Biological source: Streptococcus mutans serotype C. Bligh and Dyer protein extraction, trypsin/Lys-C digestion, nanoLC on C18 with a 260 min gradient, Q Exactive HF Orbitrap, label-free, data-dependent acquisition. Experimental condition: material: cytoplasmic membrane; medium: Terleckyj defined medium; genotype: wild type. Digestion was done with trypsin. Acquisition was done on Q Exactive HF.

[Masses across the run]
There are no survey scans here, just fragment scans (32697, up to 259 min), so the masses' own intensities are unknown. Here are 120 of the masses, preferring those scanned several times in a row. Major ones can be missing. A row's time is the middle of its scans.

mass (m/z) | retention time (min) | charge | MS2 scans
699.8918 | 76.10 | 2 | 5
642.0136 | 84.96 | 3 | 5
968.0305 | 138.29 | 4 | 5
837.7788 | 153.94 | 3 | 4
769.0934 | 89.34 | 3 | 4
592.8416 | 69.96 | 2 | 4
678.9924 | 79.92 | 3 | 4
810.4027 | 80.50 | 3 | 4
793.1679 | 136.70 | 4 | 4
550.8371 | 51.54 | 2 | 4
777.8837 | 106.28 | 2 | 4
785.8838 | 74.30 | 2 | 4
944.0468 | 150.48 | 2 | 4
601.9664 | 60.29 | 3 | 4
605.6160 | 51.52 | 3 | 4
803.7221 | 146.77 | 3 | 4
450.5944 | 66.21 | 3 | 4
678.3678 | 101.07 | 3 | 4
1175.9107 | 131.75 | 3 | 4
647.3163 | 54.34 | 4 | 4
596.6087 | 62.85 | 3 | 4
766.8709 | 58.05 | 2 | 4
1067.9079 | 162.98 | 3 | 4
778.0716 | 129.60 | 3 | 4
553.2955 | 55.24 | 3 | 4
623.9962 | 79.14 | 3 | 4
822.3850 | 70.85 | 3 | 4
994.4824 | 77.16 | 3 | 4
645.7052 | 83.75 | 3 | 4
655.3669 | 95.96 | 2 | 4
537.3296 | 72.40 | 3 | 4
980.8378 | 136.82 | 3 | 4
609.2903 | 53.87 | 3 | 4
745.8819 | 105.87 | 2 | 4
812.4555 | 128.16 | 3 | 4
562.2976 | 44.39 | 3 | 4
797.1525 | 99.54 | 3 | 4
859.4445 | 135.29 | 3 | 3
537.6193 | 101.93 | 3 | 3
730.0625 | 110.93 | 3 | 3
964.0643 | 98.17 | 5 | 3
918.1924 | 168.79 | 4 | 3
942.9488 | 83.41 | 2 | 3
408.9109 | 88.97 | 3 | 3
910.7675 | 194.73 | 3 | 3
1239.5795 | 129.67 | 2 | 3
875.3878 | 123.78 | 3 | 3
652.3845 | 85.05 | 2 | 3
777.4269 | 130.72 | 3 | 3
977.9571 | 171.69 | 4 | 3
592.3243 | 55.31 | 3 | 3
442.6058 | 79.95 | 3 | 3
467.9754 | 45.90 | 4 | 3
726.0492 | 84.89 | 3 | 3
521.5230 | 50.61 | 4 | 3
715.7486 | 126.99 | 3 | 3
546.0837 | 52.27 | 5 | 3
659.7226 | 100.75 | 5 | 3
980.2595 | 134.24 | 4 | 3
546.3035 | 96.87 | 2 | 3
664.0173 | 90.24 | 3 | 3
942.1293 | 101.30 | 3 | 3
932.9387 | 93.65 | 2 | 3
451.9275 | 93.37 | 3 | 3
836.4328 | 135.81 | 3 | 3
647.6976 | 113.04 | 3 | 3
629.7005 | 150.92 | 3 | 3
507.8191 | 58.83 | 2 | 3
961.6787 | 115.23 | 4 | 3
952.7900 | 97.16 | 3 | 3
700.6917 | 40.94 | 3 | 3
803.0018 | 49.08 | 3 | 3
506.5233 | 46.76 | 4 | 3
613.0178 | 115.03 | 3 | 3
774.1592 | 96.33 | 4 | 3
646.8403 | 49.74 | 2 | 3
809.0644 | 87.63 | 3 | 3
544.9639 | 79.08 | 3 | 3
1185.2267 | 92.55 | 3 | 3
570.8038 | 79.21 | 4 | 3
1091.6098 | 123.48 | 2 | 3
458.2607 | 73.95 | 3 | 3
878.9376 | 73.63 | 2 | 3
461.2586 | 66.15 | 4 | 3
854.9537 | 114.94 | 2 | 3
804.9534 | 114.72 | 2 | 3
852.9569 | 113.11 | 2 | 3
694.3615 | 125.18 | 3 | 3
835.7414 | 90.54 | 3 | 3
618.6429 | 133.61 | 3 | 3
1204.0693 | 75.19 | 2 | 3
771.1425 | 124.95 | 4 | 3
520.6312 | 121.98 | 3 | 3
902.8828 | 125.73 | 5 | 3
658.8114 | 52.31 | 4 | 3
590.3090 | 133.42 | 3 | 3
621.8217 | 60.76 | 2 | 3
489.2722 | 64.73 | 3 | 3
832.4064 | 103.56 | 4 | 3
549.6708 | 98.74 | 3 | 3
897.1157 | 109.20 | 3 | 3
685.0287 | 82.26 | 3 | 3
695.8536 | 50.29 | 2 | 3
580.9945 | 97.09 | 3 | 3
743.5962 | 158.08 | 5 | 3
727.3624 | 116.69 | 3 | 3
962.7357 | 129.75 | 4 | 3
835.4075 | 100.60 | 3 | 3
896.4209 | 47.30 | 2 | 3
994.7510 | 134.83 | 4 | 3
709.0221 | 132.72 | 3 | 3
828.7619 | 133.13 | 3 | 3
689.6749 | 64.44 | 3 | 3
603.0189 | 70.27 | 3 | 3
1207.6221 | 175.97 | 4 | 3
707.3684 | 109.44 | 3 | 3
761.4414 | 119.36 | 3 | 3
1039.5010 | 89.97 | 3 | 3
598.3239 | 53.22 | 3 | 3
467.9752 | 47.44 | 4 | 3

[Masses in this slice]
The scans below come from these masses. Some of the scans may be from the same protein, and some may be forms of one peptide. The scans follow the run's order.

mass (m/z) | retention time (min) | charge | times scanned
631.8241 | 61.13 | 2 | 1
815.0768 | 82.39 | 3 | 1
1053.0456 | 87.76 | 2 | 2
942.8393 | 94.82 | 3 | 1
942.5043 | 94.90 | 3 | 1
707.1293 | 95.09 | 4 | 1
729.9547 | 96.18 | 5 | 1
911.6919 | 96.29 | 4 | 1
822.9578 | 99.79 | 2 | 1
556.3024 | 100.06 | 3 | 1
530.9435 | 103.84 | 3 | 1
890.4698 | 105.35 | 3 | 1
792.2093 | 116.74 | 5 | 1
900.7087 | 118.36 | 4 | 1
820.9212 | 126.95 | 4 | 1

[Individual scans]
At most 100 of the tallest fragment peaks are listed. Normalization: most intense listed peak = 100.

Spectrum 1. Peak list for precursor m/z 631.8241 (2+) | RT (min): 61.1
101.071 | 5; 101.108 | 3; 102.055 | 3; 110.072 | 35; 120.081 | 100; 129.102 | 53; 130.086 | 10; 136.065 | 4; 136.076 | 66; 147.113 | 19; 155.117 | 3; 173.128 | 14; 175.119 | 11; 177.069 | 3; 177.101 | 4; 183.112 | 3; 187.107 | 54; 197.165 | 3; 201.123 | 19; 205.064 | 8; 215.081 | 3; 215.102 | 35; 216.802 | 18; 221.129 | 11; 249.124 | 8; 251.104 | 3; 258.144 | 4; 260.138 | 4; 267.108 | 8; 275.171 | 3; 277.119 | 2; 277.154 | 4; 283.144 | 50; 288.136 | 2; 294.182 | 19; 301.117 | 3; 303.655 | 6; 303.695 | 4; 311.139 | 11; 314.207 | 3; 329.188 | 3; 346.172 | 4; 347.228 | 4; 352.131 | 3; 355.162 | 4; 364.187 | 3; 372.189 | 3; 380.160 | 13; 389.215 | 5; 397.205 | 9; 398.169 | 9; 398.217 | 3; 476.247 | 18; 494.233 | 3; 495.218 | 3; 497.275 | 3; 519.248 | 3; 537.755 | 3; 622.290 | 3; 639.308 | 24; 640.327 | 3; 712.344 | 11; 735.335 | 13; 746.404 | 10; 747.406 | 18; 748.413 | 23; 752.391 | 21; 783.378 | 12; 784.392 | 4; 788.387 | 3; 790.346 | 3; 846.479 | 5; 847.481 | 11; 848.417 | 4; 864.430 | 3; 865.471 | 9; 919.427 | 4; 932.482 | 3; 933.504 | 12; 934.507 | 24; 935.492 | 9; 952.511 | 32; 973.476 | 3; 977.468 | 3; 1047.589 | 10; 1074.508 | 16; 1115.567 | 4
Peak annotations: 101.071: immonium Q | 101.108: immonium K | 120.081: immonium F | 129.102: y1-H2O | 130.086: y1-NH3 | 136.076: immonium Y | 147.113: y1 | 173.128: SL-CO internal | 183.112: SL-H2O internal | 201.123: SL internal | 251.104: YS internal | 258.144: y2-NH3 | 275.171: y2 | 277.154: LY internal | 283.144: a2 | 311.139: b2 | 314.207: SLL internal | 364.187: YSL internal | 372.189: y3-NH3 | 380.160: b3-H2O | 389.215: y3 | 398.169: b3 | 476.247: y4 | 622.290: y5-NH3 | 639.308: y5 | 752.391: y6 | 847.481: y7-H2O | 865.471: y7 | 934.507: y8-H2O | 935.492: y8-NH3 | 952.511: y8 | 1115.567: y9
Match: FYSLLYSNQK
Confidence: very high, 99%
Not ruled out: -

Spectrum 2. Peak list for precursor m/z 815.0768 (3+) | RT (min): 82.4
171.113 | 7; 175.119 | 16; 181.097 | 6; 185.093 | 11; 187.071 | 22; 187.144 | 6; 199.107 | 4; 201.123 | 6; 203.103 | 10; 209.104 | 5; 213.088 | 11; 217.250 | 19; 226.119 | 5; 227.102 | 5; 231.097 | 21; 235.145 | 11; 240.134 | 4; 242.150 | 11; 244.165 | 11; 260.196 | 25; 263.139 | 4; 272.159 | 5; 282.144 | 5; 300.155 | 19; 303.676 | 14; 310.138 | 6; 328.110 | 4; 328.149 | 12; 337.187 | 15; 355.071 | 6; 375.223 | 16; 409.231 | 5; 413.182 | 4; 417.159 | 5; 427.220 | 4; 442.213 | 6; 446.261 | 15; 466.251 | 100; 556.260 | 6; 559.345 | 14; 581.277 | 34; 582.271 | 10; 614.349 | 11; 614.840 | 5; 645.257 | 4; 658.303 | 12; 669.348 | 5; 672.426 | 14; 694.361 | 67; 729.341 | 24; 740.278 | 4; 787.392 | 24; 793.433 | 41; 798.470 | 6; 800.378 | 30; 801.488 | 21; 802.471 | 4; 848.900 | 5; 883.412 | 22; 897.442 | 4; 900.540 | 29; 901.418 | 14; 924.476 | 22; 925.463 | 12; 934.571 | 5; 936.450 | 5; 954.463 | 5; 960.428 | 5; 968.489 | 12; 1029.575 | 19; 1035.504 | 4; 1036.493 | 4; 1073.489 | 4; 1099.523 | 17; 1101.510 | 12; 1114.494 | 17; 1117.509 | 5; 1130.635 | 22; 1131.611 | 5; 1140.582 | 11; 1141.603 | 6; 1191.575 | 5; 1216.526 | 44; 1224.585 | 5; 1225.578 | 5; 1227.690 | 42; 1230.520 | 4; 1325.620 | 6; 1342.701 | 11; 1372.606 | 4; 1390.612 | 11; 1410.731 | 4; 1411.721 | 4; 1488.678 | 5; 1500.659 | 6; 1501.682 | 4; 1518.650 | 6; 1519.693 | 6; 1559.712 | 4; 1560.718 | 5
Peak annotations: no assignments
Match: none found
Some peaks fit a peptide that may have been co-isolated: EGLMTTIHAYTGDQMVLDGPHR (3+), giving 175.119: y1 | 187.071: b2 | 300.155: b3 | 409.231: y3 | 466.251: y4 | 581.277: y5 | 694.361: y6 | 793.433: y7 | 924.476: y8 | 1224.585: y11 | 1325.620: y12

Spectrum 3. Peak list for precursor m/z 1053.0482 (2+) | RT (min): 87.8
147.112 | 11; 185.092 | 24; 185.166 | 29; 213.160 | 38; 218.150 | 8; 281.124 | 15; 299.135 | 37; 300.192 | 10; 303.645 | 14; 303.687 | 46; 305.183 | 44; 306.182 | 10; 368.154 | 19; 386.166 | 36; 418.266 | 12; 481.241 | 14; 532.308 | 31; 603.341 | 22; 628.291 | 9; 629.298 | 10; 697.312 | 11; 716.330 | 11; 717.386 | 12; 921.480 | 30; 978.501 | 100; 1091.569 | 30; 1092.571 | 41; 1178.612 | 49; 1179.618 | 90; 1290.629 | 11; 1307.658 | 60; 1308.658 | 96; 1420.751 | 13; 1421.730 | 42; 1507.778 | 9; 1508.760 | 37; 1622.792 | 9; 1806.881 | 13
Peak annotations: 147.112: y1 | 185.092: SP internal | 185.166: a2 | 213.160: b2 | 218.150: y2 | 281.124: PSN-H2O internal | 299.135: PSN internal | 300.192: b3 | 305.183: y3 | 386.166: SPSN internal | 418.266: y4 | 481.241: y10-NH3++ | 532.308: y5 | 603.341: y6 | 628.291: PSNSIE internal | 717.386: y7 | 921.480: y9 | 978.501: y10 | 1178.612: y12 | 1290.629: y13-NH3 | 1307.658: y13 | 1308.658: y13 iso1 | 1420.751: y14 | 1507.778: y15
Match: VLSPSNSIESLGGFNANLSAK
Confidence: very high, 99%
Not ruled out: -

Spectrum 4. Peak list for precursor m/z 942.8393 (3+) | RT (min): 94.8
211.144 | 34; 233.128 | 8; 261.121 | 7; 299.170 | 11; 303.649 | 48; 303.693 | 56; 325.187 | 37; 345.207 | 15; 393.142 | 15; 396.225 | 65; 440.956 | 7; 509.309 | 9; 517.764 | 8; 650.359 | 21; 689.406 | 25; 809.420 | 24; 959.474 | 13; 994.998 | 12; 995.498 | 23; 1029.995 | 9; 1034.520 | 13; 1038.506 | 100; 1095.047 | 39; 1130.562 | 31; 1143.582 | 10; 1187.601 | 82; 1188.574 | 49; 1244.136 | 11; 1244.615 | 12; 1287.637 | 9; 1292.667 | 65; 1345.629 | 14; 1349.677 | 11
Peak annotations: 211.144: LP internal | 299.170: INA internal | 325.187: PIN internal | 345.207: y6++ | 396.225: PINA internal | 509.309: PINAI internal | 517.764: y9++ | 689.406: y6 | 809.420: y14++ | 959.474: y17++ | 994.998: y18++ | 995.498: y18++ iso1 | 1029.995: y19-NH3++ | 1034.520: y9 | 1038.506: y19++ | 1095.047: y20++ | 1130.562: y21++ | 1187.601: y22++ | 1244.136: y23++ | 1244.615: y11-H2O | 1292.667: y24++
Match: KLPINAISAANDILEIDETDTVTGRR at M+1
Confidence: high, 90%
Not ruled out: -

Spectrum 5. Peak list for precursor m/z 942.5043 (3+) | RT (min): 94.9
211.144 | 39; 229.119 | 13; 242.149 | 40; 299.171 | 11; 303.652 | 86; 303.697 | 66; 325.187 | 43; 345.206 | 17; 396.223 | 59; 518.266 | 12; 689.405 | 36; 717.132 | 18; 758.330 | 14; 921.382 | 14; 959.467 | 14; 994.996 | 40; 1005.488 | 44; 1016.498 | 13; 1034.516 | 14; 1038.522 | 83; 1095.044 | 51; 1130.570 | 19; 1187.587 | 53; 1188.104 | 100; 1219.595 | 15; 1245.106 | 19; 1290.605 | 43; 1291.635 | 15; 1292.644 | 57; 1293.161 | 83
Peak annotations: 299.171: INA internal | 325.187: PIN internal | 345.206: y6++ | 396.223: PINA internal | 689.405: y6 | 959.467: y17++ | 994.996: y18++ | 1016.498: y9-H2O | 1034.516: y9 | 1038.522: y19++ | 1095.044: y20++ | 1130.570: y21++ | 1187.587: y22++ | 1292.644: y24++
Match: KLPINAISAANDILEIDETDTVTGRR
Confidence: high, 90%
Not ruled out: -
Looks chimeric with: AAVEPESTDDLYFVADVTTGEVHYAK (3+), giving 242.149: b3 | 518.266: y4 | 1005.488: y9 | 1219.595: y11

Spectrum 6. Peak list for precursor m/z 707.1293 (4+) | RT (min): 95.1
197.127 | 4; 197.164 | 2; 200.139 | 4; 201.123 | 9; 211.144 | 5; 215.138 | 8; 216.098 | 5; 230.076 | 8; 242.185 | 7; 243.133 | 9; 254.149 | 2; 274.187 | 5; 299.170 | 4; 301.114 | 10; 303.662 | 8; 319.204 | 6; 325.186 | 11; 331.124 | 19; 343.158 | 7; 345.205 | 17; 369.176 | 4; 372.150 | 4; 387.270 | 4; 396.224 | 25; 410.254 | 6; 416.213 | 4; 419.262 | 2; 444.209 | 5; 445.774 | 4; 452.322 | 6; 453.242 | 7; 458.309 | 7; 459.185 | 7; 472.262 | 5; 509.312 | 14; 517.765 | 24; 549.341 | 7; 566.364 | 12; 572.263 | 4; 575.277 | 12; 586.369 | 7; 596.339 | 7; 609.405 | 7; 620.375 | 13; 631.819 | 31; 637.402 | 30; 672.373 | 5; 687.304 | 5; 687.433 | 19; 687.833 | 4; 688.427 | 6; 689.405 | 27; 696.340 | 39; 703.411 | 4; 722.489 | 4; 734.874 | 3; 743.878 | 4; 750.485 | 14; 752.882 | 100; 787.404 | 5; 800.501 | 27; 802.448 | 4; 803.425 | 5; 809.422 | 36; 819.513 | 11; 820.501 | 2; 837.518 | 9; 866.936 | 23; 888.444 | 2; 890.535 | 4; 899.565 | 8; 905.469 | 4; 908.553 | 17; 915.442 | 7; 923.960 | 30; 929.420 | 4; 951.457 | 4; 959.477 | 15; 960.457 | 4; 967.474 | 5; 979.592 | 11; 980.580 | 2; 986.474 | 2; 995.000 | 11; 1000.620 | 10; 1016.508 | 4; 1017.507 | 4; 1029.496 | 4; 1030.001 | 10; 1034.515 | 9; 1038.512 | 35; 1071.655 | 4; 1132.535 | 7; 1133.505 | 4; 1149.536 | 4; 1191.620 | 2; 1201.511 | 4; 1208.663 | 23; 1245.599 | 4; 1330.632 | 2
Same neutral mass as scan 5, at another charge and at about the same time. The peaks in common include that scan's y6, y6++, y9, y17++, y18++ and y19++.
Peak annotations: 201.123: IS internal | 211.144: LP internal | 215.138: LE-CO internal | 230.076: ND internal | 242.185: b2 | 243.133: LE internal | 299.170: INA internal | 301.114: AND internal | 319.204: b6++ | 325.186: PIN internal | 343.158: NDI internal | 345.205: y6++ | 372.150: AAND internal | 396.224: PINA internal | 410.254: b8-H2O++ | 419.262: b8++ | 445.774: b9-H2O++ | 452.322: b4 | 453.242: y8++ | 472.262: y4-NH3 | 517.765: y9++ | 549.341: b5-NH3 | 566.364: b5 | 575.277: y10++ | 596.339: PINAIS internal | 609.405: a6 | 620.375: b6-NH3 | 631.819: y11++ | 637.402: b6 | 672.373: y6-NH3 | 687.833: y12-NH3++ | 689.405: y6 | 696.340: y12++ | 722.489: a7 | 743.878: y13-H2O++ | 750.485: b7 | 752.882: y13++ | 787.404: y7-NH3 | 809.422: y14++ | 819.513: b8-H2O | 837.518: b8 | 866.936: y15++ | 888.444: y8-NH3 | 890.535: b9-H2O | 905.469: y8 | 908.553: b9 | 915.442: y16-NH3++ | 923.960: y16++ | 959.477: y17++ | 979.592: b10 | 986.474: y18-NH3++ | 995.000: y18++ | 1016.508: y9-H2O | 1017.507: y9-H2O iso1 | 1029.496: y19-H2O++ | 1030.001: y19-NH3++ | 1034.515: y9 | 1038.512: y19++ | 1149.536: y10 | 1208.663: b12 | 1245.599: y11-NH3
Match: KLPINAISAANDILEIDETDTVTGRR
Confidence: very high, 99%
Not ruled out: -

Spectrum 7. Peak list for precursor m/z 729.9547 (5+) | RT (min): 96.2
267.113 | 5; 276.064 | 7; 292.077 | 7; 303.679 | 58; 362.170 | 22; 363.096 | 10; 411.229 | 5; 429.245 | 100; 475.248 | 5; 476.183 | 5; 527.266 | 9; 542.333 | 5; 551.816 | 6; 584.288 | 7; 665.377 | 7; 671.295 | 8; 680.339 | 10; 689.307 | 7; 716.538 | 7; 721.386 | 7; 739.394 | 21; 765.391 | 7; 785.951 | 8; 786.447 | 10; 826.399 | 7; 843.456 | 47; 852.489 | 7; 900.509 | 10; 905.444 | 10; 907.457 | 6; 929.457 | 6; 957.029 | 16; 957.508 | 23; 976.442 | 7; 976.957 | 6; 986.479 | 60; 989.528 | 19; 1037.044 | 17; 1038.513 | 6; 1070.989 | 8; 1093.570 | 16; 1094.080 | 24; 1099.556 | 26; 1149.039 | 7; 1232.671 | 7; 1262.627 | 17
Peak annotations: 363.096: SC[Carbamidomethyl]D internal | 476.183: SC[Carbamidomethyl]DI internal | 551.816: y9++ | 665.377: y11++ | 671.295: b7-H2O | 689.307: b7 | 739.394: y6 | 785.951: y13++ | 786.447: y13++ iso1 | 843.456: y14++ | 852.489: y7 | 957.029: y16++ | 989.528: y8 | 1037.044: y17++ | 1093.570: y18++ | 1094.080: y18++ iso1
Match: SGSDQTIYMSC[Carbamidomethyl]DILC[Carbamidomethyl]NIDLQQVIHLHNANKR at M+2
Confidence: high, 90%
Not ruled out: -

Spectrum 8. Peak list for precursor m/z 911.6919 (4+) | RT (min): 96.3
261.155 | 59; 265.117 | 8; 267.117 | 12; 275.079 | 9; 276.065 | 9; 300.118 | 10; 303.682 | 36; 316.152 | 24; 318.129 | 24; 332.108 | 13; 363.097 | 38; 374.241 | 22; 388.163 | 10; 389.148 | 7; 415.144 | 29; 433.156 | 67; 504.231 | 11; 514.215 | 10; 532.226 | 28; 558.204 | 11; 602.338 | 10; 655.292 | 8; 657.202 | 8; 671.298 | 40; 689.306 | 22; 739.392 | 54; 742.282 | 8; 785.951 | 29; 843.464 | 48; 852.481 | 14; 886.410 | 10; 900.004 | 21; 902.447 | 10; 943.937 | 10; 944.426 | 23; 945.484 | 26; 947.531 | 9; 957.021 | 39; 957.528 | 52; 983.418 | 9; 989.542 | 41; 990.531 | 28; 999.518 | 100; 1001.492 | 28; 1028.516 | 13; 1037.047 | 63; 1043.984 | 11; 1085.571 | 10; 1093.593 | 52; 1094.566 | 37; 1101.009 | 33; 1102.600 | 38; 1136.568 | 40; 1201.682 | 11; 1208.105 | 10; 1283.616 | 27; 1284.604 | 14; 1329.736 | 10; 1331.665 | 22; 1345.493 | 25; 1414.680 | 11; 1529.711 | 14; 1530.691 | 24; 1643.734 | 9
Peak annotations: 363.097: SC[Carbamidomethyl]D internal | 388.163: LC[Carbamidomethyl]N internal | 389.148: C[Carbamidomethyl]DI internal | 558.204: b6-H2O | 602.338: y5 | 671.298: b7-H2O | 689.306: b7 | 739.392: y6 | 785.951: y13++ | 843.464: y14++ | 852.481: y7 | 900.004: y15++ | 957.021: y16++ | 957.528: y16++ iso1 | 983.418: b9 | 989.542: y8 | 1028.516: y17-NH3++ | 1037.047: y17++ | 1093.593: y18++ | 1201.682: y10 | 1329.736: y11 | 1345.493: b12
Match: SGSDQTIYMSC[Carbamidomethyl]DILC[Carbamidomethyl]NIDLQQVIHLHNANKR
Confidence: very high, 99%
Not ruled out: -

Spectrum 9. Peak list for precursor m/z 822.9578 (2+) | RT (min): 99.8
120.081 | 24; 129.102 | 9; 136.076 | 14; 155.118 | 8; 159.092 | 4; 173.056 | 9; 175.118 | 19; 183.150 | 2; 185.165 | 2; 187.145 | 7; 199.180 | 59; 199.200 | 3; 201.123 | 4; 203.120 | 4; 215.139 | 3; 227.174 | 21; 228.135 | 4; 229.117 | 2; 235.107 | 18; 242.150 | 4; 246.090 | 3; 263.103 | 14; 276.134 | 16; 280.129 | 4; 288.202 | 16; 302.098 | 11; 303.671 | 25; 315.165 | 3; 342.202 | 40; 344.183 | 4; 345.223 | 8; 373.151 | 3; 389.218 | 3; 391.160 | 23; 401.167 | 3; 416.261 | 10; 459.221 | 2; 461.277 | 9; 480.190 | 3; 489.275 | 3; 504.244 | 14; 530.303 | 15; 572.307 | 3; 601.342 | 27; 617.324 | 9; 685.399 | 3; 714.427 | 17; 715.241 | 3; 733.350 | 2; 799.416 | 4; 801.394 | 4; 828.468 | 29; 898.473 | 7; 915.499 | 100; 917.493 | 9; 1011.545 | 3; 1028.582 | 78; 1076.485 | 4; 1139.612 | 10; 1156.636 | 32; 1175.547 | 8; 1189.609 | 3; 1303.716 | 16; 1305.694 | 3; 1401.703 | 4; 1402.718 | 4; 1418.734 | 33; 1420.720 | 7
Peak annotations: 120.081: immonium F | 175.118: y1 | 199.180: a2 | 201.123: LS internal | 227.174: b2 | 228.135: NL internal | 229.117: ID internal | 235.107: DF-CO internal | 242.150: QL internal | 263.103: DF internal | 276.134: FQ internal | 288.202: y2 | 315.165: LSN internal | 342.202: b3 | 345.223: y3 | 389.218: FQL internal | 391.160: DFQ internal | 416.261: y4 | 461.277: a4 | 489.275: b4 | 504.244: IDFQ internal | 530.303: y5 | 601.342: y6 | 617.324: b5 | 714.427: y7 | 828.468: y8 | 898.473: y9-NH3 | 915.499: y9 | 1011.545: y10-NH3 | 1028.582: y10 | 1139.612: y11-NH3 | 1156.636: y11 | 1303.716: y12 | 1401.703: y13-NH3 | 1402.718: y13-NH3 iso1 | 1418.734: y13
Match: LIDFQLSNLANAGIR
Confidence: very high, 99%
Not ruled out: -

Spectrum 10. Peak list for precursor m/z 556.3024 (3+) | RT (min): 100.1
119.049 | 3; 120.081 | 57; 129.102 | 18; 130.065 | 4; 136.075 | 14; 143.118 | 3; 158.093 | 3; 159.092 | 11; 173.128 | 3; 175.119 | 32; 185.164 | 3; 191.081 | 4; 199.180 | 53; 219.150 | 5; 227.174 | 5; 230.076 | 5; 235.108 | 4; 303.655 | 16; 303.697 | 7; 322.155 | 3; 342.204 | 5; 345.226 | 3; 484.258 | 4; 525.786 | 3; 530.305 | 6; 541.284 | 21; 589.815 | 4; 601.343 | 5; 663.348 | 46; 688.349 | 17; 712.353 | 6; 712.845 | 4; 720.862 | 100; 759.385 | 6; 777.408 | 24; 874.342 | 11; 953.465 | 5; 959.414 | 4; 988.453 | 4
Peak annotations: no assignments
Match: no confident match

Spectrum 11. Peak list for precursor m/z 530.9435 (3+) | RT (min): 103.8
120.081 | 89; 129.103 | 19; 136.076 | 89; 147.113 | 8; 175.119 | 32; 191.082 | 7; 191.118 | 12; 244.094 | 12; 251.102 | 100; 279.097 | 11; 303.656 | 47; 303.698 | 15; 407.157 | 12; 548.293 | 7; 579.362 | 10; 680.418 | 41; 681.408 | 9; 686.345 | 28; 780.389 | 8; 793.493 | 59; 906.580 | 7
Peak annotations: 136.076: immonium Y | 175.119: y1 | 244.094: DQ internal | 251.102: a2 | 279.097: b2 | 407.157: YDQ internal | 579.362: y4 | 793.493: y6 | 906.580: y7
Match: DYYDQILTYLKR
Confidence: very high, 99%
Not ruled out: -

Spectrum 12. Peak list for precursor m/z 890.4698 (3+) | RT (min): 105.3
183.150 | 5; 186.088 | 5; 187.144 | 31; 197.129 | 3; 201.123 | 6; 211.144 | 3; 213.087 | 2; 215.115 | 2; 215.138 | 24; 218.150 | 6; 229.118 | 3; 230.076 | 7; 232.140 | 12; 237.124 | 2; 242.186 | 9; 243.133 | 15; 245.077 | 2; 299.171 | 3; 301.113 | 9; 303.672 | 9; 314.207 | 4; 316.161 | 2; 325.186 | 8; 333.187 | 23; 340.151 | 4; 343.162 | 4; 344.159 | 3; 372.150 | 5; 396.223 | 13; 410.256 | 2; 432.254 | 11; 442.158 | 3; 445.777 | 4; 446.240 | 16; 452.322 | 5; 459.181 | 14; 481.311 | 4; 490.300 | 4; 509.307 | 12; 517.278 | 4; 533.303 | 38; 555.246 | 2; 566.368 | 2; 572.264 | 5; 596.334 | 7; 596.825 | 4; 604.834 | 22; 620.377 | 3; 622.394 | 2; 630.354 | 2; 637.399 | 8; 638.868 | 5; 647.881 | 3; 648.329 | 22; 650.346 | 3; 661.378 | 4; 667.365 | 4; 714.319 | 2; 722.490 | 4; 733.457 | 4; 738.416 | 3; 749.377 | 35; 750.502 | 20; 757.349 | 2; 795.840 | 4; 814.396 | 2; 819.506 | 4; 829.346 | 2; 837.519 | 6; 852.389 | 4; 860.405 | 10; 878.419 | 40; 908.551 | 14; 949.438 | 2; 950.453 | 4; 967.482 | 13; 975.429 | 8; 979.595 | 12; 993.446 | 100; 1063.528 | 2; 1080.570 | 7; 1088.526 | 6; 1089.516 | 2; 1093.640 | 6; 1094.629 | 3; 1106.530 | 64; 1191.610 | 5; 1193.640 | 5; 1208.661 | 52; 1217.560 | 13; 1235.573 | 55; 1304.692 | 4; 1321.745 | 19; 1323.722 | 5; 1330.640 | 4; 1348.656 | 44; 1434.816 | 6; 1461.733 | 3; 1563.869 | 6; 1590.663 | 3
Compared with scan 6, this peptide measures about 156.10 Da lighter. The peaks in common include that scan's b2, b4, b5, b6, b8, b9, b10 and b12. Moved by the same mass: scan 6's y6 to 533.303 (y5 here), y8 to 749.377 (y7 here), y9 to 878.419 (y8 here), y10 to 993.446 (y9 here).
Peak annotations: 183.150: LP-CO internal | 186.088: NA internal | 201.123: IS internal | 211.144: LP internal | 215.115: y2-NH3 | 215.138: LE-CO internal | 218.150: b4-NH3++ | 229.118: DI internal | 230.076: ND internal | 232.140: y2 | 242.186: b2 | 243.133: LE internal | 245.077: DE internal | 299.171: INA internal | 301.113: AND internal | 316.161: y3-NH3 | 325.186: PIN internal | 333.187: y3 | 343.162: NDI internal | 372.150: AAND internal | 396.223: PINA internal | 410.256: b8-H2O++ | 432.254: y4 | 445.777: b9-H2O++ | 452.322: b4 | 490.300: b10++ | 509.307: PINAI internal | 533.303: y5 | 566.368: b5 | 604.834: b12++ | 620.377: b6-NH3 | 637.399: b6 | 648.329: y6 | 661.378: b13++ | 733.457: b7-NH3 | 749.377: y7 | 819.506: b8-H2O | 837.519: b8 | 860.405: y8-H2O | 878.419: y8 | 908.551: b9 | 975.429: y9-H2O | 979.595: b10 | 993.446: y9 | 1088.526: y10-H2O | 1093.640: b11 | 1106.530: y10 | 1208.661: b12 | 1217.560: y11-H2O | 1235.573: y11 | 1321.745: b13 | 1330.640: y12-H2O | 1348.656: y12 | 1434.816: b14 | 1461.733: y13 | 1563.869: b15
Match: KLPINAISAANDILEIDETDTVTGR
Confidence: very high, 99%
Not ruled out: -

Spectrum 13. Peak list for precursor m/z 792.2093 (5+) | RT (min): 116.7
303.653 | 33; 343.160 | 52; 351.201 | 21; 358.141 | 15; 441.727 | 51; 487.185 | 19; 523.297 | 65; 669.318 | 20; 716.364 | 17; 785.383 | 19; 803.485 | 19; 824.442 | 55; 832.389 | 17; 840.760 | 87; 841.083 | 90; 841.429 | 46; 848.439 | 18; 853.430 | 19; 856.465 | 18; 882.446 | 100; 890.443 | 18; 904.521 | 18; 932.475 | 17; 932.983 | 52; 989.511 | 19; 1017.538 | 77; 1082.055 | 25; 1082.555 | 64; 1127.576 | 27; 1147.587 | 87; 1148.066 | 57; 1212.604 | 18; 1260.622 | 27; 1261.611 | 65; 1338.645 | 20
Peak annotations: 358.141: PEM internal | 441.727: y7++ | 487.185: PEME internal | 523.297: y4 | 785.383: y6 | 824.442: y14++ | 840.760: y22+++ | 882.446: y7 | 904.521: b8 | 932.475: y16++ | 932.983: y16++ iso1 | 1017.538: y18++ | 1082.055: y19++ | 1082.555: y19++ iso1 | 1147.587: y20++ | 1260.622: y22++
Match: IDKYSAILGSAIGFPEMEGLTDTRPLANLPFDGKYR at M+1
Confidence: moderate, 80%
Not ruled out: something unlisted [very low, 20%]

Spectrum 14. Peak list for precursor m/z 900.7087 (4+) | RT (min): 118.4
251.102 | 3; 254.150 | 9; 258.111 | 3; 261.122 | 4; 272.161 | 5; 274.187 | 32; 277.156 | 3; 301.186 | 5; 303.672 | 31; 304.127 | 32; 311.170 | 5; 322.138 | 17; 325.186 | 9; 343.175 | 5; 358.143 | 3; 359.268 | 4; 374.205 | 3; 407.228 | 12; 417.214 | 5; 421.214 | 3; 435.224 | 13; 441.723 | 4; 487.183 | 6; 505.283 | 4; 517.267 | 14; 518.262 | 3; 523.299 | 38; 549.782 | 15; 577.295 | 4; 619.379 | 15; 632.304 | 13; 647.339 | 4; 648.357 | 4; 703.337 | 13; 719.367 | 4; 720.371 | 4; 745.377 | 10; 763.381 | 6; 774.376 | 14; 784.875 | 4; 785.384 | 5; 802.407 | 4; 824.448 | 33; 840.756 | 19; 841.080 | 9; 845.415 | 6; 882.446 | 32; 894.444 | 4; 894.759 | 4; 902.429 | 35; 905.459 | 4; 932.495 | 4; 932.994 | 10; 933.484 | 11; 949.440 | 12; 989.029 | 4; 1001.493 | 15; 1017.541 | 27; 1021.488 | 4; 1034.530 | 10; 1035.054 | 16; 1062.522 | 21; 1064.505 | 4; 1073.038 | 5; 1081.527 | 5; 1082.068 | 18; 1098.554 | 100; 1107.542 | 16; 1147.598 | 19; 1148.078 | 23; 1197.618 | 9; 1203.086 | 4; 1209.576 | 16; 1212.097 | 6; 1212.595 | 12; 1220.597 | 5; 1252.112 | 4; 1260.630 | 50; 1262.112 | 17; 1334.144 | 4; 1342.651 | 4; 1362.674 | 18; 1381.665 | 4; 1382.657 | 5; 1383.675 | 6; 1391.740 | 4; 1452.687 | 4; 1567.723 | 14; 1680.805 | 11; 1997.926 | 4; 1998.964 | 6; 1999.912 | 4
Peak annotations: 251.102: b2 | 254.150: SAI-H2O internal | 272.161: SAI internal | 304.127: b3-H2O | 322.138: b3 | 325.186: NLP internal | 358.143: PEM internal | 407.228: a4 | 417.214: b4-H2O | 435.224: b4 | 441.723: y7++ | 487.183: PEME internal | 523.299: y4 | 647.339: y11++ | 745.377: b8-H2O | 785.384: y6 | 824.448: y14++ | 840.756: y22+++ | 882.446: y7 | 932.495: y16++ | 989.029: y17++ | 1017.541: y18++ | 1073.038: y19-H2O++ | 1082.068: y19++ | 1147.598: y20++ | 1203.086: y21-H2O++ | 1212.097: y21++ | 1212.595: y21++ iso1 | 1252.112: y22-NH3++ | 1260.630: y22++ | 1334.144: y23++ | 1362.674: y24++
Match: YSAILGSAIGFPEMEGLTDTRPLANLPFDGKYR
Confidence: very high, 99%
Not ruled out: -

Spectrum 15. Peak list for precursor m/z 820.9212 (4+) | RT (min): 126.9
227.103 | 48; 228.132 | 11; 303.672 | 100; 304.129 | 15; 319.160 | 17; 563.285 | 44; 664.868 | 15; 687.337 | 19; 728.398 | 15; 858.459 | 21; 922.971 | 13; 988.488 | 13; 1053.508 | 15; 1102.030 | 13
Peak annotations: 304.129: b3-H2O | 319.160: y3 | 563.285: y5 | 664.868: y12++ | 858.459: b9-H2O
Match: YSAILGSAIGFPEMEGLTDTRPLANLPFDGK
Confidence: low, 60%
Not ruled out: something unlisted [low, 40%]

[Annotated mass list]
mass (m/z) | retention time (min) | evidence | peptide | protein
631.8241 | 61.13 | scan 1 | FYSLLYSNQK | glgD
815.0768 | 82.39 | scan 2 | unknown | -
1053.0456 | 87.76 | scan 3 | VLSPSNSIESLGGFNANLSAK | LD-carboxypeptidase (A0AAX1K178)
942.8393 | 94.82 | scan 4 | KLPINAISAANDILEIDETDTVTGRR at M+1 | glgD
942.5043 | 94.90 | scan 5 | KLPINAISAANDILEIDETDTVTGRR | glgD
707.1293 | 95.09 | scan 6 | KLPINAISAANDILEIDETDTVTGRR | glgD
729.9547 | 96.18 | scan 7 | SGSDQTIYMSC[Carbamidomethyl]DILC[Carbamidomethyl]NIDLQQVIHLHNANKR at M+2 | glgD
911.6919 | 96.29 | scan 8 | SGSDQTIYMSC[Carbamidomethyl]DILC[Carbamidomethyl]NIDLQQVIHLHNANKR | glgD
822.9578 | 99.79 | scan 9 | LIDFQLSNLANAGIR | glgD
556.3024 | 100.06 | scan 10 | unknown | -
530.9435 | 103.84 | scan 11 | DYYDQILTYLKR | glgD
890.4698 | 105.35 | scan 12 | KLPINAISAANDILEIDETDTVTGR | glgD
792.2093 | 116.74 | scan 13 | IDKYSAILGSAIGFPEMEGLTDTRPLANLPFDGKYR at M+1 (uncertain) | glgD, if the peptide is right
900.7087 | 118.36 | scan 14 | YSAILGSAIGFPEMEGLTDTRPLANLPFDGKYR | glgD
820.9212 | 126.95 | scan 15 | YSAILGSAIGFPEMEGLTDTRPLANLPFDGK (uncertain) | glgD, if the peptide is right

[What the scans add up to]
- Scans 1, 4, 5, 6, 7, 8, 9, 11, 12 and 14: 7 peptides of Glycogen biosynthesis protein GlgD (glgD, Q8DT54). These scans cover residues 6-53, 103-145, 153-178 and 261-270 of its 377 residues. Scans 13 and 15 may belong here too.